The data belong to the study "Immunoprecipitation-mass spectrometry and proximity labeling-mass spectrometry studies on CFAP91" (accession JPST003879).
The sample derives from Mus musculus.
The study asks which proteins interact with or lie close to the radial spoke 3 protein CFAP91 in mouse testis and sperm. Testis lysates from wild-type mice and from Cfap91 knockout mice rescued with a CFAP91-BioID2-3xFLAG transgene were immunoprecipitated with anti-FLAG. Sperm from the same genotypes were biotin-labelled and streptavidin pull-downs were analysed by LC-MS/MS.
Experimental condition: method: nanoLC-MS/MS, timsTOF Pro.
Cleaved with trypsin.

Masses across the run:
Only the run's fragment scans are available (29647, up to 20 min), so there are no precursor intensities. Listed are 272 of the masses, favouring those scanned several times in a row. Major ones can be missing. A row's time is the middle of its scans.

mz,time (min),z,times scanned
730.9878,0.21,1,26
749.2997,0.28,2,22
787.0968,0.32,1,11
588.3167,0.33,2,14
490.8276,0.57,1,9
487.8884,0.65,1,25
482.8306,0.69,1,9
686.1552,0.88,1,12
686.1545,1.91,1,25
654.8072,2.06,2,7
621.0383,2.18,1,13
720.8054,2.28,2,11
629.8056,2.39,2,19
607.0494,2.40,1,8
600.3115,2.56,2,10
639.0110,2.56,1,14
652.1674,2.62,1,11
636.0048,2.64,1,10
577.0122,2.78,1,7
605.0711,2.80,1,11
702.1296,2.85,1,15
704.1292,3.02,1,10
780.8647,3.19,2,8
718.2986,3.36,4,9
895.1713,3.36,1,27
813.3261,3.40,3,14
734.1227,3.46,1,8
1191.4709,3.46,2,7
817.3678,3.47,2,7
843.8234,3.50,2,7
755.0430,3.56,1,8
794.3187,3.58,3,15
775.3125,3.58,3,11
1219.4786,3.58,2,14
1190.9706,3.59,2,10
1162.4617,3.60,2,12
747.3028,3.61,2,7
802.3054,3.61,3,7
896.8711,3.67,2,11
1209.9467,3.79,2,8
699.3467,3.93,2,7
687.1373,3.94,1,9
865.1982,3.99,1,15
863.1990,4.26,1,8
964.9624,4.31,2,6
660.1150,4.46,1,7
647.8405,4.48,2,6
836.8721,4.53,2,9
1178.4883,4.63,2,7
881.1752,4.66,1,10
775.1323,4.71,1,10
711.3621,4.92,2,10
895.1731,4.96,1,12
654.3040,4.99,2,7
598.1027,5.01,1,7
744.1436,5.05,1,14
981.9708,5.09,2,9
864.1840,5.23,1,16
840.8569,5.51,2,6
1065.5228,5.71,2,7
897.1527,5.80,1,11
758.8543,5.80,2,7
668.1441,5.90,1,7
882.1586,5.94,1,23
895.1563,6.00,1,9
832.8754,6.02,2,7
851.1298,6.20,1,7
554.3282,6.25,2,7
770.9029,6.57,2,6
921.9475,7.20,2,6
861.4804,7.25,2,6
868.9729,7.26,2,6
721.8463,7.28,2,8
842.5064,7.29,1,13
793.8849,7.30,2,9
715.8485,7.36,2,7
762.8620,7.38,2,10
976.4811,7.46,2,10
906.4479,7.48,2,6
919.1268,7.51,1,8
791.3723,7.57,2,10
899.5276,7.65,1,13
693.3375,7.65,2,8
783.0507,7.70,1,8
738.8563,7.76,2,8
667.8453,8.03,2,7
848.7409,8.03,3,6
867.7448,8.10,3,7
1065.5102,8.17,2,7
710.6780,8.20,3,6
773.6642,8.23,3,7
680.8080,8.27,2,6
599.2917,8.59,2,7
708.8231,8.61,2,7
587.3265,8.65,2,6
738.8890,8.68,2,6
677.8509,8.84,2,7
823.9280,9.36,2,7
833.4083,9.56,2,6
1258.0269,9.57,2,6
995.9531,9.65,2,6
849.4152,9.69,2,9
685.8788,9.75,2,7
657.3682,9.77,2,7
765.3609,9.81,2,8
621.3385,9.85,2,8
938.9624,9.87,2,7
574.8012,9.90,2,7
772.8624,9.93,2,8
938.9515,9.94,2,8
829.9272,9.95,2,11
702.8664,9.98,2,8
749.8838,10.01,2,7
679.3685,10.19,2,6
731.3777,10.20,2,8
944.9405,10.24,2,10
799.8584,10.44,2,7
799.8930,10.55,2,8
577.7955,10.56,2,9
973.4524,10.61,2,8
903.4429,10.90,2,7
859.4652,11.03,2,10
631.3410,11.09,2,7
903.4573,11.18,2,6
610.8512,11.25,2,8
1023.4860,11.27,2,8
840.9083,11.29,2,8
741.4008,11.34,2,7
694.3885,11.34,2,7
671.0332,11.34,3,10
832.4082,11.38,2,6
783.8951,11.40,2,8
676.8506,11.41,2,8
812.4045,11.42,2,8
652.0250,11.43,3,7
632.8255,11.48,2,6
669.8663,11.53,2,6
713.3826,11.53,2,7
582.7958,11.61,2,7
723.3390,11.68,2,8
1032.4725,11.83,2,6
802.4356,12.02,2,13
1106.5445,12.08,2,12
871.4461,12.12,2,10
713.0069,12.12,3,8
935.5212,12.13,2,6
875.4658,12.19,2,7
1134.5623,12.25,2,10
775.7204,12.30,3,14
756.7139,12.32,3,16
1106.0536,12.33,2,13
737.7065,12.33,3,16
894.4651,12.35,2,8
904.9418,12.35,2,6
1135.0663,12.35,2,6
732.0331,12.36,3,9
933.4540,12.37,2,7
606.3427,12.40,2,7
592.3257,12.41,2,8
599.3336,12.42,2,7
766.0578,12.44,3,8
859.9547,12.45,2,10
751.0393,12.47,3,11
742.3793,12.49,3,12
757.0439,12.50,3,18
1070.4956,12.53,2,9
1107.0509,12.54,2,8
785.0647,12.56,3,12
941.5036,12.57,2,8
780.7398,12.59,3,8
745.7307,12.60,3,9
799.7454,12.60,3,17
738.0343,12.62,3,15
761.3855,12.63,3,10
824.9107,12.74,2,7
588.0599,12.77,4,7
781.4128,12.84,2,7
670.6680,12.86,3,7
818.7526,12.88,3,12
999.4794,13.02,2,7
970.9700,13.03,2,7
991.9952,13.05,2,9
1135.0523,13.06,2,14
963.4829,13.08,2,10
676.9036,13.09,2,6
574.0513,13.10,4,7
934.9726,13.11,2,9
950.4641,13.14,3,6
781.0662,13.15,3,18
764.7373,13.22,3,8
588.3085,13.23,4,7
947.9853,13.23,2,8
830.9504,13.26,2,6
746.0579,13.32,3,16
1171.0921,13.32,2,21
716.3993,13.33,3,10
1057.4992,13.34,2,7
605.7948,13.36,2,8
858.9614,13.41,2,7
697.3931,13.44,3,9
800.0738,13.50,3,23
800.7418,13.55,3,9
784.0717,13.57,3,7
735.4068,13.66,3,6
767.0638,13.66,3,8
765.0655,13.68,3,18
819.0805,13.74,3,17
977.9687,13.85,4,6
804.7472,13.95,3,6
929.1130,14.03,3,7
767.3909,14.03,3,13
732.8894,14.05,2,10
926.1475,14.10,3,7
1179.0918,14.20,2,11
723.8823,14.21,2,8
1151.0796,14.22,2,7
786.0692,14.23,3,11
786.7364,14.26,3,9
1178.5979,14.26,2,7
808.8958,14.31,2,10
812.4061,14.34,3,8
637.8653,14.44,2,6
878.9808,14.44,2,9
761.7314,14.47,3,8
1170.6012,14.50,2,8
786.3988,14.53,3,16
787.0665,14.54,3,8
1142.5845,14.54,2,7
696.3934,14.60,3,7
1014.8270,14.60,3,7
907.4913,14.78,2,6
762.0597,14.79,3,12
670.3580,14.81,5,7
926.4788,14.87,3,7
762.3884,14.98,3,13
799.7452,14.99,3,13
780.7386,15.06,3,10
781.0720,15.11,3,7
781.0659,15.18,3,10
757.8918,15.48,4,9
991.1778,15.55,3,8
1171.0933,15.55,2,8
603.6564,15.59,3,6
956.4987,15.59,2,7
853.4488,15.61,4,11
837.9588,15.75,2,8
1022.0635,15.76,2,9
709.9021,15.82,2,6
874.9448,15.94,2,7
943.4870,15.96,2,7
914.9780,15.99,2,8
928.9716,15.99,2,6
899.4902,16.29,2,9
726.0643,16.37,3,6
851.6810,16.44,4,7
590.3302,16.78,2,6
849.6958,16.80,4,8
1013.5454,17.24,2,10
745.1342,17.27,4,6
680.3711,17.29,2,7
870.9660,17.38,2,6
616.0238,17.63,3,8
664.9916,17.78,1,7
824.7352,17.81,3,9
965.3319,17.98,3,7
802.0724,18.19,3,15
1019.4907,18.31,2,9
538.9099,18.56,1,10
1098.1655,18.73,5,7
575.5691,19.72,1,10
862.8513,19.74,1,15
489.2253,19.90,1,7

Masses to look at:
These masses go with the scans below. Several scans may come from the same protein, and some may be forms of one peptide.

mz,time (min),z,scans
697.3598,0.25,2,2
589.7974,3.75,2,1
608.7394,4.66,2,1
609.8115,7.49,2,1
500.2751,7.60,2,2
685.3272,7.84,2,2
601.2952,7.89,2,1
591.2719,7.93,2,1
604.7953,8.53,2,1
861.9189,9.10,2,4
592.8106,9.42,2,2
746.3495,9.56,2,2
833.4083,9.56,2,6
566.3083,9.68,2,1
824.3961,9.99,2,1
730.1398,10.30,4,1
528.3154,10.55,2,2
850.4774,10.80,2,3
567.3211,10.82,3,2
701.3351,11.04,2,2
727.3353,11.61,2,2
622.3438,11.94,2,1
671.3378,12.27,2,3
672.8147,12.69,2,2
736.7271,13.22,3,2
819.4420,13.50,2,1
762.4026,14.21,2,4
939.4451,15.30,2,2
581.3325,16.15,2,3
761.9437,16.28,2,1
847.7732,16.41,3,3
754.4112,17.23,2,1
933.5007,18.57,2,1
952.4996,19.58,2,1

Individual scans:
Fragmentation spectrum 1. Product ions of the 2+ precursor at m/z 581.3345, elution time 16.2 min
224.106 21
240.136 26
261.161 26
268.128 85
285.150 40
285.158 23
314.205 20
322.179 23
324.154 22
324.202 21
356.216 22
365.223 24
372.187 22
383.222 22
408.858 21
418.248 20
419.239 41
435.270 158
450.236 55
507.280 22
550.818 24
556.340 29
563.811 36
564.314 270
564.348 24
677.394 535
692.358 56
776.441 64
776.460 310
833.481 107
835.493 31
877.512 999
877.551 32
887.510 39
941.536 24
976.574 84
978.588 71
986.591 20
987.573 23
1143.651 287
What it could be:
* [Carbamidomethyl]-QVTVLELFR (prob. 85%)
* something unlisted (prob. 15%)
Assignments: 435.270 y3 | 564.314 y4 | 677.394 y5 | 776.460 y6 | 877.512 y7 | 976.574 y8 | 285.158 b2 | 418.248 y3-NH3 | 268.128 b2-NH3 | 261.161 LF internal | 314.205 TVL internal | 356.216 LEL internal

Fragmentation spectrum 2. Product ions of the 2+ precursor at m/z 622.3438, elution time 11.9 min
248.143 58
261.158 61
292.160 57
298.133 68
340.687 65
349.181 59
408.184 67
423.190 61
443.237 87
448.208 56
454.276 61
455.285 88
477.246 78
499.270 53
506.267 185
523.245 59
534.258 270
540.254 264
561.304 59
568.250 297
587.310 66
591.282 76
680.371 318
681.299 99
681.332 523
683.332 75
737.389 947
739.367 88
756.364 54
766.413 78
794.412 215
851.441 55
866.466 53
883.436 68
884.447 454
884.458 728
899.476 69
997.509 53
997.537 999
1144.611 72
What it could be:
* VFIFGPEHIGK (prob. 99%)
Assignments: 454.276 y4 | 292.160 y5^2+ | 680.371 y6 | 340.687 y6^2+ | 737.389 y7 | 884.458 y8 | 997.537 y9 | 499.270 y9^2+ | 1144.611 y10 | 866.466 y8-H2O | 261.158 FI internal

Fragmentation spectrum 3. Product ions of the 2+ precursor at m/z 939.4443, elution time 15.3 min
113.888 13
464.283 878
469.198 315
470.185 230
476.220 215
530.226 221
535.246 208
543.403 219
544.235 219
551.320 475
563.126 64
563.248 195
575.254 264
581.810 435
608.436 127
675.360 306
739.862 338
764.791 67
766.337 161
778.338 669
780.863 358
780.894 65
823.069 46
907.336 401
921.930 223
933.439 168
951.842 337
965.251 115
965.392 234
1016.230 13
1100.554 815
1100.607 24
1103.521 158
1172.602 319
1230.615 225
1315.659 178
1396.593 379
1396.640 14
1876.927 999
What it could be:
* DGNIYSGAADYTVSFLGK (prob. 90%)
Assignments: 464.283 y4 | 551.320 y5 | 1100.554 y10 | 1315.659 y13 | 739.862 y14^2+ | 563.248 b5 | 778.338 b8 | 1396.593 b14-H2O

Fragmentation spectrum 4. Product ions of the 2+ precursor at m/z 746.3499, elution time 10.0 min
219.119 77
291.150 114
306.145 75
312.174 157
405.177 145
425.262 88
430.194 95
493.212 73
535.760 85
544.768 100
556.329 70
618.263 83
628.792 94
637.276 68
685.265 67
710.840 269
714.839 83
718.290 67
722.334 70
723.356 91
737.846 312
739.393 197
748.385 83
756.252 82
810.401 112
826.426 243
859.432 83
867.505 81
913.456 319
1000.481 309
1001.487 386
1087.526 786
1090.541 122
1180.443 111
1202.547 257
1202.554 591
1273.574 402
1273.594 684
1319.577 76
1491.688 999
What it could be:
* AFADSSSSWQLHR (prob. 99%)
Assignments: 312.174 y2 | 425.262 y3 | 739.393 y5 | 826.426 y6 | 913.456 y7 | 1000.481 y8 | 1087.526 y9 | 1202.554 y10 | 1273.594 y11 | 710.840 y12^2+ | 405.177 b4 | 535.760 y9-NH3^2+ | 628.792 y11-NH3^2+ | 737.846 prec-NH3^2+ | 1491.688 prec | 1001.487 y8 13C

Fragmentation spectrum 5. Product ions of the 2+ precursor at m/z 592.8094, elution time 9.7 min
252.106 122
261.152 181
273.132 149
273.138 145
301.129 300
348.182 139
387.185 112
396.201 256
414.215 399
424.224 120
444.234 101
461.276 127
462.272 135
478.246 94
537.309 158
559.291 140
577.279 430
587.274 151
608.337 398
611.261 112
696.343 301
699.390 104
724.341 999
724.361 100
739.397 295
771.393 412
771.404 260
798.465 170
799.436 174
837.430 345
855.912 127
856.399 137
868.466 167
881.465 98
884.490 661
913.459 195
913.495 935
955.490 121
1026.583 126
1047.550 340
What it could be:
* HYIYFLSNK (prob. 99%)
Assignments: 261.152 y2 | 348.182 y3 | 461.276 y4 | 608.337 y5 | 771.404 y6 | 884.490 y7 | 1047.550 y8 | 301.129 b2 | 414.215 b3 | 577.279 b4 | 724.341 b5 | 837.430 b6 | 396.201 b3-H2O | 273.132 a2 | 424.224 IYF internal | 537.309 IYFL internal

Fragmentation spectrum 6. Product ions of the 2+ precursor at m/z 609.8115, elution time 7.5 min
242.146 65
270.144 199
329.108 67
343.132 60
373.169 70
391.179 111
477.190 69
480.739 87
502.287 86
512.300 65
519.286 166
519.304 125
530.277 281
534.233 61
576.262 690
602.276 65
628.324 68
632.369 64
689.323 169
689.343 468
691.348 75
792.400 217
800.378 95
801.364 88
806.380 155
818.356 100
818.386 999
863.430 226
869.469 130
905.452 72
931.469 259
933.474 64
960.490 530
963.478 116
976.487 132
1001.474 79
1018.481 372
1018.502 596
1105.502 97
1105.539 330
What it could be:
* LSSLEIGQEDK (prob. 99%)
Assignments: 391.179 y3 | 576.262 y5 | 689.343 y6 | 818.386 y7 | 931.469 y8 | 1018.502 y9 | 1105.539 y10 | 530.277 b5 | 373.169 y3-H2O | 800.378 y7-H2O | 801.364 y7-NH3 | 1001.474 y9-NH3 | 270.144 b3-H2O | 502.287 a5

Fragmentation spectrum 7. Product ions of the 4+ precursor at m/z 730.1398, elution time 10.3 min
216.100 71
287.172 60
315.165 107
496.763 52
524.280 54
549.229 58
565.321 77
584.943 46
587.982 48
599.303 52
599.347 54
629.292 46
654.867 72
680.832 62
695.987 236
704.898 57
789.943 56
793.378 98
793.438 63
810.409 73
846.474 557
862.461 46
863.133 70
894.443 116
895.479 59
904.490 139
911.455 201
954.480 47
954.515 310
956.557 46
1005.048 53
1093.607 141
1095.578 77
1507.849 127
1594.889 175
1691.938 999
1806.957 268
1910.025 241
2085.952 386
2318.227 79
What it could be:
* TNVINGPNTVTDPSVTTLHTQKPVLDR (prob. 99%)
Assignments: 599.347 y5 | 956.557 y8 | 1093.607 y9 | 704.898 y12^2+ | 1507.849 y13 | 1594.889 y14 | 1691.938 y15 | 846.474 y15^2+ | 1806.957 y16 | 954.515 y17^2+ | 216.100 b2 | 315.165 b3 | 810.409 b8 | 911.455 b9 | 895.479 y16-NH3^2+ | 524.280 b5-H2O | 793.378 b8-NH3 | 287.172 a3

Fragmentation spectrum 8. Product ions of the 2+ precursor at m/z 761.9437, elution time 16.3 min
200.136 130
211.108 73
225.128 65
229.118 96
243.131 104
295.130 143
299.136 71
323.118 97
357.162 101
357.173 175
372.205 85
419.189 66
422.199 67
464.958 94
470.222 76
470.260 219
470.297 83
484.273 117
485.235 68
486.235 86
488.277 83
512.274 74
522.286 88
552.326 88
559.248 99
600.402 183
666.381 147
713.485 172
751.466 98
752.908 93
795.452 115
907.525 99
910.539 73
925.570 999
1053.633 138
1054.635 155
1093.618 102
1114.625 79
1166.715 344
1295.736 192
What it could be:
* NLELQPDIIINIK (prob. 99%)
Assignments: 600.402 y5 | 713.485 y6 | 925.570 y8 | 1053.633 y9 | 1166.715 y10 | 1295.736 y11 | 357.173 b3 | 470.260 b4 | 470.297 y4-NH3 | 211.108 b2-NH3 | 200.136 a2 | 229.118 DI internal | 243.131 LE internal | 484.273 LELQ internal | 666.381 PDIIIN internal | 1054.635 y9 13C

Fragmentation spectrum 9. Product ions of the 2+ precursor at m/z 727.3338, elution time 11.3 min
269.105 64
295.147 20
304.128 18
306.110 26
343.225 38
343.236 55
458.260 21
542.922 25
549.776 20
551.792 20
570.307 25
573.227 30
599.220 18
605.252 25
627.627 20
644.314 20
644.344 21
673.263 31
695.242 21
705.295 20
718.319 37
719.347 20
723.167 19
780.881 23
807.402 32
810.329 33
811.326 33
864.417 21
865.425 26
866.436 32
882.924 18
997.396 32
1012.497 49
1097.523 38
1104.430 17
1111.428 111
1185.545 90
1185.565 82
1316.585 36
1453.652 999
What it could be:
* HMSSFGYWDPVK (prob. 99%)
Assignments: 343.236 y3 | 458.260 y4 | 644.344 y5 | 807.402 y6 | 864.417 y7 | 549.776 y9^2+ | 1185.565 y10 | 1316.585 y11 | 269.105 b2 | 810.329 b7 | 1111.428 b9 | 718.319 prec-H2O^2+ | 1453.652 prec | 306.110 MSS internal | 811.326 b7 13C

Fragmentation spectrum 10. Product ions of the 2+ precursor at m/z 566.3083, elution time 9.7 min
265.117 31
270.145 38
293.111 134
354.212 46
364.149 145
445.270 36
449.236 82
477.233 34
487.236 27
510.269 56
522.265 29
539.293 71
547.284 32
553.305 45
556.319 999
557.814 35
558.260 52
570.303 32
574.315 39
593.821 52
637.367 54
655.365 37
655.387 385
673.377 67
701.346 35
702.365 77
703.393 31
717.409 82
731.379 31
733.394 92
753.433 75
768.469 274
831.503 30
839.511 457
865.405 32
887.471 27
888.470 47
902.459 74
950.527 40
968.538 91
What it could be:
* YEALVPGNIR (prob. 99%)
Assignments: 556.319 y5 | 655.387 y6 | 768.469 y7 | 839.511 y8 | 293.111 b2 | 364.149 b3 | 477.233 b4 | 539.293 y5-NH3 | 265.117 a2 | 449.236 a4

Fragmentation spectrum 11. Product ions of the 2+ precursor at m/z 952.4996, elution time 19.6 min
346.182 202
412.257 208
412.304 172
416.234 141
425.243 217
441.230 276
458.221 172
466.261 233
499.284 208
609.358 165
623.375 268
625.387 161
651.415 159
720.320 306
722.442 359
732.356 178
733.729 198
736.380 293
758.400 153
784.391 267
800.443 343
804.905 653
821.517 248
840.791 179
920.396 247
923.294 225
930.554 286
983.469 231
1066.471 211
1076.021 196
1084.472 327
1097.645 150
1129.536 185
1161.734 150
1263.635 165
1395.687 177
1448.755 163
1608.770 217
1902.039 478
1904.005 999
What it could be:
* ALLPDLVVYLSDAESNGK (prob. 90%)
Assignments: 720.320 y7 | 623.375 b6 | 722.442 b7 | 821.517 b8 | 1097.645 b10 | 1066.471 y10-NH3 | 1263.635 y12-H2O | 1904.005 prec

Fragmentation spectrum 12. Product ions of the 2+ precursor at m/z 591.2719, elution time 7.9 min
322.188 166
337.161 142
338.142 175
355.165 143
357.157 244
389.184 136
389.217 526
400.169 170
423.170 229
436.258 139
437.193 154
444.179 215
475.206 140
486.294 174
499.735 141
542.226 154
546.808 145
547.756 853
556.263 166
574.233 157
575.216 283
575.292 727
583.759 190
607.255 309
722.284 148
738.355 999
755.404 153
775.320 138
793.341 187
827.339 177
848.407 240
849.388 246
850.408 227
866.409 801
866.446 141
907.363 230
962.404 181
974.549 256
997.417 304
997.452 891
What it could be:
* SPMQYWNQK (prob. 99%)
Assignments: 389.217 y3 | 575.292 y4 | 738.355 y5 | 866.409 y6 | 997.452 y7 | 547.756 y8^2+ | 607.255 b5 | 793.341 b6 | 907.363 b7 | 849.388 y6-NH3 | 775.320 b6-H2O | 357.157 PMQ internal | 423.170 MQY internal

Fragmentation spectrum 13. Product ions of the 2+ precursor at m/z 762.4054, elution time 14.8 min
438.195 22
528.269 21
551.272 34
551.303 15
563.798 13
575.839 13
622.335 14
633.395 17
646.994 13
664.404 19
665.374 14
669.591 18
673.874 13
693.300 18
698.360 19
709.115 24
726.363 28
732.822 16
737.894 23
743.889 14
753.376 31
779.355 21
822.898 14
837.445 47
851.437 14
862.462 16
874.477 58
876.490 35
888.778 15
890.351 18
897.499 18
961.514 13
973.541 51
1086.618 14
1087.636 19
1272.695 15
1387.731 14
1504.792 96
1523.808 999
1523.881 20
What it could be:
* HGGWIVENFPLVR (prob. 90%)
Assignments: 874.477 y7 | 973.541 y8 | 1086.618 y9 | 1272.695 y10 | 665.374 y11^2+ | 438.195 b4 | 551.272 b5 | 1523.808 prec

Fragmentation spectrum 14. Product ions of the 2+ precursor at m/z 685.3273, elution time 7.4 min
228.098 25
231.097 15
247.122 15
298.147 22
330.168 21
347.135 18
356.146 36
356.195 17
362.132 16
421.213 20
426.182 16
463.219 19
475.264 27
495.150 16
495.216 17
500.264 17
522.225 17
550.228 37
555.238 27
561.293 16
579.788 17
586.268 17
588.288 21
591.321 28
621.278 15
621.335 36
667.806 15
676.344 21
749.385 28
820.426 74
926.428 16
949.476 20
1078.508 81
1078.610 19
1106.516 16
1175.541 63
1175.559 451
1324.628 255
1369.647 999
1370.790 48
What it could be:
* [Carbamidomethyl]-HPEEAQFLGER (prob. 75%)
* H[Carbamidomethyl]PEEAQFLGER (prob. 10%)
Too few site-determining ions to place the modification firmly.
Assignments, taking the likeliest candidate: 621.335 y5 | 749.385 y6 | 820.426 y7 | 949.476 y8 | 1078.508 y9 | 1175.559 y10 | 588.288 y10^2+ | 550.228 b4 | 522.225 a4 | 1369.647 prec | 356.146 PEE internal | 555.238 PEEAQ internal

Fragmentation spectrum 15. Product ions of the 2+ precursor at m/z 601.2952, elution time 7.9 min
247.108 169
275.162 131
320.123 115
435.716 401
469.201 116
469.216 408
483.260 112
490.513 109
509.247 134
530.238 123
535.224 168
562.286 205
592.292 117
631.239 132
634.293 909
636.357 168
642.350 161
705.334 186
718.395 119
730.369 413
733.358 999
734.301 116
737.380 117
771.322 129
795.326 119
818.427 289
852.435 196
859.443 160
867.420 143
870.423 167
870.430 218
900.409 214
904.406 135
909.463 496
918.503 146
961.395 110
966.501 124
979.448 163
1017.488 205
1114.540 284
What it could be:
* SPFHVVAEC[Carbamidomethyl]R (prob. 99%)
Assignments: 535.224 y4 | 634.293 y5 | 733.358 y6 | 870.423 y7 | 435.716 y7^2+ | 1017.488 y8 | 509.247 y8^2+ | 1114.540 y9 | 469.216 b4 | 867.420 b8 | 592.292 prec-H2O^2+

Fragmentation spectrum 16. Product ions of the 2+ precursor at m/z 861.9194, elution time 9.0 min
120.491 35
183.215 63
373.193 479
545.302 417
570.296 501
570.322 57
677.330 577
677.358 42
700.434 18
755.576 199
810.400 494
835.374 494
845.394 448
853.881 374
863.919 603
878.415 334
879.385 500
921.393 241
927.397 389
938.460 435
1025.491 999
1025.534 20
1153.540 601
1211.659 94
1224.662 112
What it could be:
* ADALQAGASQFE[Carbamidomethyl]TSAAK (prob. 35%)
* something unlisted (prob. 65%)
Assignments: 810.400 y7 | 938.460 y8 | 1025.491 y9 | 1153.540 y11

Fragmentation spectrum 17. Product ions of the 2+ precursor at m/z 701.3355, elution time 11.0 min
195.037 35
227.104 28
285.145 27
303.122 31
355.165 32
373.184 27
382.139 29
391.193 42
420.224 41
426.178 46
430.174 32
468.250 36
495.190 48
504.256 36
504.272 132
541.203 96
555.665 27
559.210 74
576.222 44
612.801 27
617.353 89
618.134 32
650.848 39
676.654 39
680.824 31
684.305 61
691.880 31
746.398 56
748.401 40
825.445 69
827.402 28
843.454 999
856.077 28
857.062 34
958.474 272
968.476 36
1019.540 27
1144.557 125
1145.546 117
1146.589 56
What it could be:
* EQWDPEIIESR (prob. 99%)
Assignments: 391.193 y3 | 504.272 y4 | 617.353 y5 | 746.398 y6 | 843.454 y7 | 958.474 y8 | 1144.557 y9 | 559.210 b4 | 373.184 y3-H2O | 825.445 y7-H2O | 426.178 b3-H2O | 541.203 b4-H2O

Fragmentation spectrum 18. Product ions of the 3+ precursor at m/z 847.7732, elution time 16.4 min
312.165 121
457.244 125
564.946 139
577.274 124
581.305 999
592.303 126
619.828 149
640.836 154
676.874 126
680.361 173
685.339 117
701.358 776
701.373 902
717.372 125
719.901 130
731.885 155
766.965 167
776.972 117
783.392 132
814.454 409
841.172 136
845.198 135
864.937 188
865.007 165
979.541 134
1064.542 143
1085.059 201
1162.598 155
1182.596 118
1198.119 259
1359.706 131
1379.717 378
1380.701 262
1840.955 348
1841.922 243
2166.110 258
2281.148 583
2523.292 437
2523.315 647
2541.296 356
What it could be:
* FLDPTGSHLITPTPSYLPFGAGPR (prob. 90%)
Assignments: 457.244 y5 | 701.373 y7 | 814.454 y8 | 1064.542 y10 | 581.305 y11^2+ | 1359.706 y13 | 680.361 y13^2+ | 2166.110 y21 | 2281.148 y22 | 1182.596 b11 | 1380.701 b13 | 1840.955 b17 | 312.165 y3-NH3 | 2541.296 prec

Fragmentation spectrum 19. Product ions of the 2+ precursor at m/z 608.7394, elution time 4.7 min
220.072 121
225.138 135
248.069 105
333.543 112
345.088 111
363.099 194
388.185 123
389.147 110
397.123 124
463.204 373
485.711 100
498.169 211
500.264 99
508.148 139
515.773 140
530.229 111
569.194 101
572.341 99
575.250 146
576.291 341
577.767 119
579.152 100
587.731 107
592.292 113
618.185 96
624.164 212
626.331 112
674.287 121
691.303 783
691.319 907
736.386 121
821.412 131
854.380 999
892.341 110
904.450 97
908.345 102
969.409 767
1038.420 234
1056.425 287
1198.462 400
What it could be:
* C[Carbamidomethyl]SDYDLC[Carbamidomethyl]QR (prob. 99%)
Assignments: 463.204 y3 | 576.291 y4 | 691.319 y5 | 854.380 y6 | 969.409 y7 | 248.069 b2 | 363.099 b3 | 674.287 y5-NH3 | 1038.420 y8-H2O | 345.088 b3-H2O | 508.148 b4-H2O | 220.072 a2 | 389.147 DLC[Carbamidomethyl] internal

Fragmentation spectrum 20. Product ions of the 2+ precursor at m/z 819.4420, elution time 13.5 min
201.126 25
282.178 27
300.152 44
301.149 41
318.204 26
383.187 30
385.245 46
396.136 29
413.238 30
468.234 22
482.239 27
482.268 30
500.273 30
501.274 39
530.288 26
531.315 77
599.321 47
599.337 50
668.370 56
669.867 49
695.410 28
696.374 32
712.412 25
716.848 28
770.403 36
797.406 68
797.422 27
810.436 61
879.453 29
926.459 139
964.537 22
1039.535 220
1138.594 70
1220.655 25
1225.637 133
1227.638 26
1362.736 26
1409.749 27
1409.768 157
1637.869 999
What it could be:
* VEALSVLEEHIAAEK (prob. 99%)
Assignments: 531.315 y5 | 668.370 y6 | 797.422 y7 | 926.459 y8 | 1039.535 y9 | 1138.594 y10 | 1225.637 y11 | 669.867 y12^2+ | 1409.768 y13 | 300.152 b3 | 413.238 b4 | 500.273 b5 | 599.337 b6 | 712.412 b7 | 1220.655 b11 | 1362.736 b13 | 696.374 y13-H2O^2+ | 482.268 b5-H2O | 201.126 a2 | 385.245 a4 | 810.436 prec-H2O^2+ | 1637.869 prec

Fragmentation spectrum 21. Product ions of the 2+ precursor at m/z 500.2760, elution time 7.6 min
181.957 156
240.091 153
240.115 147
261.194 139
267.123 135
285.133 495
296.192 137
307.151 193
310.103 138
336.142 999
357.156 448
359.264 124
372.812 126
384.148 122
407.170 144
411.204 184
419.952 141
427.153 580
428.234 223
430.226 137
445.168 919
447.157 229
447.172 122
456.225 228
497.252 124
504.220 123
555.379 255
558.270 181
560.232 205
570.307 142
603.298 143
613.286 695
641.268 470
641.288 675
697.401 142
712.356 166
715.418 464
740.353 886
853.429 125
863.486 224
What it could be:
* HFC[Carbamidomethyl]PVVLK (prob. 99%)
Assignments: 359.264 y3 | 555.379 y5 | 715.418 y6 | 285.133 b2 | 445.168 b3 | 641.288 b5 | 740.353 b6 | 853.429 b7 | 267.123 b2-H2O | 427.153 b3-H2O | 613.286 a5 | 712.356 a6 | 357.156 C[Carbamidomethyl]PV internal | 456.225 C[Carbamidomethyl]PVV internal

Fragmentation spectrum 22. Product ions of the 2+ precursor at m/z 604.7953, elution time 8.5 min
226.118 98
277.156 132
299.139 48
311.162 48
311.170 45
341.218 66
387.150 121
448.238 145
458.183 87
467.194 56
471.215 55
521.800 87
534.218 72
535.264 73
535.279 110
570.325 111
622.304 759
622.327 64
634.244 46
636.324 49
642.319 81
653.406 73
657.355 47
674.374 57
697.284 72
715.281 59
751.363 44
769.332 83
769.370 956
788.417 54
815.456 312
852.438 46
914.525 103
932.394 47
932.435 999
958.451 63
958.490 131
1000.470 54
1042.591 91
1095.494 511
What it could be:
* IYYFSSTEAK (prob. 99%)
Assignments: 448.238 y4 | 535.279 y5 | 622.304 y6 | 769.370 y7 | 932.435 y8 | 1095.494 y9 | 277.156 b2 | 751.363 y7-H2O

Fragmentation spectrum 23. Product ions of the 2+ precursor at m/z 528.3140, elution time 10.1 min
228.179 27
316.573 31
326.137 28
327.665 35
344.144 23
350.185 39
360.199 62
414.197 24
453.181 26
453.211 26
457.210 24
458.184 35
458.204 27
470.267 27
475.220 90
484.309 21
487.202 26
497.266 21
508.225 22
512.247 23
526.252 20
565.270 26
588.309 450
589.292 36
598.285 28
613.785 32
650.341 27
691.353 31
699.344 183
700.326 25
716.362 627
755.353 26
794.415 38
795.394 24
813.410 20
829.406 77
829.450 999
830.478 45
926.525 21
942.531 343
What it could be: no peptide assigned

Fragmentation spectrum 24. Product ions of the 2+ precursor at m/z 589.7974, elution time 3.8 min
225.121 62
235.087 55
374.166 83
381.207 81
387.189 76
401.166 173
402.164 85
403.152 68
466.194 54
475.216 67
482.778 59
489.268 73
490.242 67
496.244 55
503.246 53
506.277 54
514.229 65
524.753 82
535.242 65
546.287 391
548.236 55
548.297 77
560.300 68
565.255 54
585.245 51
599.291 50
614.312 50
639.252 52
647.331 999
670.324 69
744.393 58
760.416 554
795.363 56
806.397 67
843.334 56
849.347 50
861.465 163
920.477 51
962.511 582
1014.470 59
What it could be:
* SETTITGDQVK (prob. 99%)
Assignments: 489.268 y4 | 546.287 y5 | 647.331 y6 | 760.416 y7 | 861.465 y8 | 962.511 y9 | 401.166 b4-H2O | 1014.470 b10-H2O | 387.189 ITGD internal

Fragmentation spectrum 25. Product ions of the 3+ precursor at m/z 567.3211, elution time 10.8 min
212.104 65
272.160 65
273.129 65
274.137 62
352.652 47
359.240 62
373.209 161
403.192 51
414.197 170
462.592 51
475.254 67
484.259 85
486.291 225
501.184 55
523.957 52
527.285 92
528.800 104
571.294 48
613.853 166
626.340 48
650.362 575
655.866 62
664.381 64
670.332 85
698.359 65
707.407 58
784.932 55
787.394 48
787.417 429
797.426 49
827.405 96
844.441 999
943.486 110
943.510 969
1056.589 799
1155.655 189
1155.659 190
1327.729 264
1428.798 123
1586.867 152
What it could be:
* LGTTTAVIVGHYQLAR (prob. 99%)
Assignments: 359.240 y3 | 650.362 y5 | 787.417 y6 | 844.441 y7 | 943.510 y8 | 1056.589 y9 | 528.800 y9^2+ | 1155.659 y10 | 613.853 y11^2+ | 664.381 y12^2+ | 1428.798 y13 | 1586.867 y15 | 272.160 b3 | 373.209 b4 | 827.405 y7-NH3 | 655.866 y12-NH3^2+ | 784.932 y15-H2O^2+ | 527.285 b6-H2O

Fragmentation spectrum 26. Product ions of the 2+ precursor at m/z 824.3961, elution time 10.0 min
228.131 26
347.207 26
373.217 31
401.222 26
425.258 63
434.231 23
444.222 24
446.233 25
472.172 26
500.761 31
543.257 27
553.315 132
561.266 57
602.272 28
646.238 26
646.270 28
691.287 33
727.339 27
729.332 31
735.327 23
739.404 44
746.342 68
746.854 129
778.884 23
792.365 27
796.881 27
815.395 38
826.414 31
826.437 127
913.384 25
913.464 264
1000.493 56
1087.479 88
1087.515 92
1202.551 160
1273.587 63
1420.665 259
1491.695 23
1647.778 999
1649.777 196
Compared with scan 4, this peptide measures about 156.09 Da heavier. The peaks in common include scan 4's y3, y5, y6, y7, y8, y9, y10 and y11. Moved by the same mass: scan 4's b4 to 561.266 (b6 here).
What it could be:
* GVAFADSSSSWQLHR (prob. 99%)
Assignments: 425.258 y3 | 553.315 y4 | 739.404 y5 | 826.437 y6 | 913.464 y7 | 1000.493 y8 | 500.761 y8^2+ | 1087.515 y9 | 1202.551 y10 | 1273.587 y11 | 1420.665 y12 | 1491.695 y13 | 746.342 y13^2+ | 228.131 b3 | 446.233 b5 | 561.266 b6 | 735.327 b8 | 543.257 b6-H2O | 815.395 prec-H2O^2+ | 1647.778 prec

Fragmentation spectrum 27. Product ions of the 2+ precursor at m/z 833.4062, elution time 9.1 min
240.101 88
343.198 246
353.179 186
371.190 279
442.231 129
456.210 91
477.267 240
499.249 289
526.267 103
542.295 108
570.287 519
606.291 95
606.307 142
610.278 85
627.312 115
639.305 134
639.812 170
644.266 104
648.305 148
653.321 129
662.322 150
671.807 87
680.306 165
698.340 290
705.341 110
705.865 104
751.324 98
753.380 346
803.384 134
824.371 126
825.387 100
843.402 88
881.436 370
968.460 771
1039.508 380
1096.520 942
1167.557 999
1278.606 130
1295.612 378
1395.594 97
What it could be:
* ADALQAGASQFETSAAK (prob. 99%)
Assignments: 477.267 y5 | 606.307 y6 | 753.380 y7 | 881.436 y8 | 968.460 y9 | 1039.508 y10 | 1096.520 y11 | 1167.557 y12 | 1295.612 y13 | 648.305 y13^2+ | 371.190 b4 | 499.249 b5 | 570.287 b6 | 627.312 b7 | 698.340 b8 | 1278.606 y13-NH3 | 639.305 y13-H2O^2+ | 639.812 y13-NH3^2+ | 240.101 b3-H2O | 353.179 b4-H2O | 610.278 b7-NH3 | 343.198 a4 | 542.295 a6

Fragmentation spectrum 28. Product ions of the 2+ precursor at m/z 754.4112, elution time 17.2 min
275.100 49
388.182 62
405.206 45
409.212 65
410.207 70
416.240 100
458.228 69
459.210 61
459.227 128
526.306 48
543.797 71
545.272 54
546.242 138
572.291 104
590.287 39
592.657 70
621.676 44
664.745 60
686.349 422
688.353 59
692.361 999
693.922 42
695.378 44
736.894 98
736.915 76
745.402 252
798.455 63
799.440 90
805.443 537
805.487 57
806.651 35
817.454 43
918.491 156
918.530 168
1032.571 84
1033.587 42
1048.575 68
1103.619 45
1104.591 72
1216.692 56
What it could be:
* QYLANLLPSVFDK (prob. 99%)
Assignments: 409.212 y3 | 692.361 y6 | 805.443 y7 | 918.530 y8 | 1032.571 y9 | 1103.619 y10 | 1216.692 y11 | 405.206 b3 | 590.287 b5 | 543.797 y10-NH3^2+ | 275.100 b2-NH3 | 388.182 b3-NH3 | 459.227 b4-NH3 | 572.291 b5-H2O | 686.349 b6-NH3 | 798.455 b7-H2O | 799.440 b7-NH3 | 745.402 prec-H2O^2+

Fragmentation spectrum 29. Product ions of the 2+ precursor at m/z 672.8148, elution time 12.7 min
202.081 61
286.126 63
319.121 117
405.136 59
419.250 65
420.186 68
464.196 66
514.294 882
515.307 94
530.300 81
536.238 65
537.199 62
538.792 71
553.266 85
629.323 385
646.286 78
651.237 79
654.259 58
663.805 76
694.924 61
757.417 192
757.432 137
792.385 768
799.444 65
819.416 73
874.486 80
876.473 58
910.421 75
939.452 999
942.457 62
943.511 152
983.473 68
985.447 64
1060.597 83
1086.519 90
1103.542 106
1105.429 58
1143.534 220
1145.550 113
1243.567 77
What it could be:
* NSGFFYDPIER (prob. 99%)
Assignments: 514.294 y4 | 629.323 y5 | 792.385 y6 | 939.452 y7 | 1086.519 y8 | 1143.534 y9 | 202.081 b2 | 663.805 prec-H2O^2+

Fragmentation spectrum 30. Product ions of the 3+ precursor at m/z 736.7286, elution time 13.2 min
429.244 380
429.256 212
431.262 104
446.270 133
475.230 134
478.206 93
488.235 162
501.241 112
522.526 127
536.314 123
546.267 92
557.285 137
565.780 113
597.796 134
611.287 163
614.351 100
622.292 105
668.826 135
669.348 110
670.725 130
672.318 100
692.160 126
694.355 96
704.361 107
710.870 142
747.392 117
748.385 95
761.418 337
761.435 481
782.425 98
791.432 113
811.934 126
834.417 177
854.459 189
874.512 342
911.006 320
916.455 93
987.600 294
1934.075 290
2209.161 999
What it could be:
* NC[Carbamidomethyl]LLSKPTC[Carbamidomethyl]FIIFGKPGAGK (prob. 90%)
Assignments: 429.244 y5 | 614.351 y7 | 761.435 y8 | 874.512 y9 | 987.600 y10 | 854.459 y16^2+ | 911.006 y17^2+ | 1934.075 y18 | 501.241 b4 | 611.287 b10^2+ | 431.262 IIFG internal | 446.270 IFGK internal

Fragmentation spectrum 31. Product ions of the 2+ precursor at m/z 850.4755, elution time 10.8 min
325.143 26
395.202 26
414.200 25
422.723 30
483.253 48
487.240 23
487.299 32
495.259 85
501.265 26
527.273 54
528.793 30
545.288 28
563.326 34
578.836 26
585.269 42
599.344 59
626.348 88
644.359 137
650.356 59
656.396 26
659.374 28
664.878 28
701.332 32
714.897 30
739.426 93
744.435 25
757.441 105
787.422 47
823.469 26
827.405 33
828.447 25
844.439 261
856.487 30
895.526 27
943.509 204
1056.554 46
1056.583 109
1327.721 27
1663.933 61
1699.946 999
Same neutral mass as scan 25, in a different charge state and at about the same time. Shared peaks include scan 25's y5, y6, y7, y8, y9 and y9^2+.
What it could be:
* LGTTTAVIVGHYQLAR (prob. 99%)
Assignments: 487.299 y4 | 650.356 y5 | 787.422 y6 | 844.439 y7 | 943.509 y8 | 1056.583 y9 | 528.793 y9^2+ | 1327.721 y12 | 714.897 y13^2+ | 545.288 b6 | 644.359 b7 | 757.441 b8 | 827.405 y7-NH3 | 527.273 b6-H2O | 626.348 b7-H2O | 739.426 b8-H2O | 895.526 b10-H2O | 1699.946 prec

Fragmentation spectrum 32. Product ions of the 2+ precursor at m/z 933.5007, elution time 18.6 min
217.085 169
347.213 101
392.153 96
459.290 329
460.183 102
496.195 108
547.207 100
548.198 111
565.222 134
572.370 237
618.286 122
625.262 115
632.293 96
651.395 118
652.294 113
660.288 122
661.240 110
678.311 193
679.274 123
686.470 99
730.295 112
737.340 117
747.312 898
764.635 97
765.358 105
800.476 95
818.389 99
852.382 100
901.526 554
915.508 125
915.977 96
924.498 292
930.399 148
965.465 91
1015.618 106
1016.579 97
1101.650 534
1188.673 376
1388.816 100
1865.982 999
What it could be:
* FNSESLSSLTDILIQAK (prob. 99%)
Assignments: 459.290 y4 | 572.370 y5 | 800.476 y7 | 901.526 y8 | 1101.650 y10 | 1188.673 y11 | 651.395 y12^2+ | 1388.816 y13 | 565.222 b5 | 678.311 b6 | 852.382 b8 | 965.465 b9 | 460.183 b4-H2O | 547.207 b5-H2O | 548.198 b5-NH3 | 660.288 b6-H2O | 924.498 prec-H2O^2+ | 1865.982 prec

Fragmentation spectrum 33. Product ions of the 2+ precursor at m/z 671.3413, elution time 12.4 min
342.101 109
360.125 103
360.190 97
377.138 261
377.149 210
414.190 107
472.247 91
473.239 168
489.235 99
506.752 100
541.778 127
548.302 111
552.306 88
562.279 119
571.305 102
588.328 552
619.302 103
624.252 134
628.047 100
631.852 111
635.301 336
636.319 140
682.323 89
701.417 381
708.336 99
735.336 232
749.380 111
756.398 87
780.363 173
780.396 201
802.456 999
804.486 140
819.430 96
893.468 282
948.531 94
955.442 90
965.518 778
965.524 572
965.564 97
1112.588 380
What it could be:
* NDFYTIQELAK (prob. 99%)
Assignments: 588.328 y5 | 701.417 y6 | 802.456 y7 | 965.524 y8 | 1112.588 y9 | 377.149 b3 | 571.305 y5-NH3 | 360.125 b3-NH3

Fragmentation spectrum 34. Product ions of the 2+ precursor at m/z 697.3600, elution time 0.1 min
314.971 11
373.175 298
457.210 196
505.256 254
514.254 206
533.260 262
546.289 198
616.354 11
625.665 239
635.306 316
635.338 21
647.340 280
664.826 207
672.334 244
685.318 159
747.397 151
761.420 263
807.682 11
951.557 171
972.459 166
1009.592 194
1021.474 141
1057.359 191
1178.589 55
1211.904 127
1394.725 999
What it could be:
* SKSETTITGDQVK (prob. 90%)
Assignments: 546.289 y5 | 647.340 y6 | 1178.589 y11 | 533.260 b5 | 747.397 b7

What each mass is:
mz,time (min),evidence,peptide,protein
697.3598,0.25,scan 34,SKSETTITGDQVK,Ak9
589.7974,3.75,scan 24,SETTITGDQVK,Ak9
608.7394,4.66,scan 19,C[Carbamidomethyl]SDYDLC[Carbamidomethyl]QR,Ak9
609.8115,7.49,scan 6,LSSLEIGQEDK,Ak9
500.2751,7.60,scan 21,HFC[Carbamidomethyl]PVVLK,Ak9
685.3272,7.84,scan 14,[Carbamidomethyl]-HPEEAQFLGER (site uncertain),Ak9
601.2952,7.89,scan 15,SPFHVVAEC[Carbamidomethyl]R,Dnpep
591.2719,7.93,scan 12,SPMQYWNQK,Ak9
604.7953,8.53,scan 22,IYYFSSTEAK,Ak9
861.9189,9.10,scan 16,ADALQAGASQFE[Carbamidomethyl]TSAAK (only a guess),"Vamp3 (or a close relative), if the peptide is right"
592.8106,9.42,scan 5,HYIYFLSNK,Ak9
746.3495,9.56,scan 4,AFADSSSSWQLHR,Cyp17a1
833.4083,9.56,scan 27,ADALQAGASQFETSAAK,Vamp3 (or a close relative)
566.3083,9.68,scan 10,YEALVPGNIR,Ak9
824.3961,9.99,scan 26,GVAFADSSSSWQLHR,Cyp17a1
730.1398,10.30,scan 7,TNVINGPNTVTDPSVTTLHTQKPVLDR,Rsph3a (or a close relative)
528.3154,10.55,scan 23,unknown,-
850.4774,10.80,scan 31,LGTTTAVIVGHYQLAR,Cyp17a1
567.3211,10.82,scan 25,LGTTTAVIVGHYQLAR,Cyp17a1
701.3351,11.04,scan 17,EQWDPEIIESR,Ak9
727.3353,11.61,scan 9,HMSSFGYWDPVK,Ak9
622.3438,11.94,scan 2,VFIFGPEHIGK,Ak9
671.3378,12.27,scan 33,NDFYTIQELAK,RIKEN cDNA 4930544G11 gene (Q9CR99)
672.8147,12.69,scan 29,NSGFFYDPIER,Rsph3a (or a close relative)
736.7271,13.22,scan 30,NC[Carbamidomethyl]LLSKPTC[Carbamidomethyl]FIIFGKPGAGK,Ak9
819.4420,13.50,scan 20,VEALSVLEEHIAAEK,Ak9
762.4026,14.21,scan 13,HGGWIVENFPLVR,Ak9
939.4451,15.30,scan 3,DGNIYSGAADYTVSFLGK,Ak9
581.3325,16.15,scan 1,[Carbamidomethyl]-QVTVLELFR,Slc2a3
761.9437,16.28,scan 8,NLELQPDIIINIK,Ak9
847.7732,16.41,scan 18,FLDPTGSHLITPTPSYLPFGAGPR,Cyp17a1
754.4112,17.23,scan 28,QYLANLLPSVFDK,Rsph3a (or a close relative)
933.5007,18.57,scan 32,FNSESLSSLTDILIQAK,Cyp17a1
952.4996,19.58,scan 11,ALLPDLVVYLSDAESNGK,Ak9

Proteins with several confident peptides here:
- Scans 2, 3, 5, 6, 8, 9, 10, 11, 12, 13, 14, 17, 19, 20, 21, 22, 24, 30 and 34: 19 peptides of Adenylate kinase 9 (Ak9, G3UYQ4). These scans cover residues 25-44, 60-74, 137-158, 175-185, 346-363, 395-405, 505-528, 593-605, 615-632, 918-925, 945-954, 1113-1123, 1327-1338, 1362-1370, 1723-1732 and 1756-1764 of its 1894 residues.
- Scans 4, 18, 25, 26, 31 and 32: 5 peptides of Steroid 17-alpha-hydroxylase/17,20 lyase (Cyp17a1, P27786). These scans cover residues 68-83, 111-125, 253-269 and 416-439 of its 507 residues.
- Scans 7, 28 and 29: 3 peptides of Radial spoke head protein 3 homolog A (Rsph3a, Q3UFY4). These scans cover residues 387-399, 402-412 and 467-493 of its 516 residues. Each could also come from a close relative.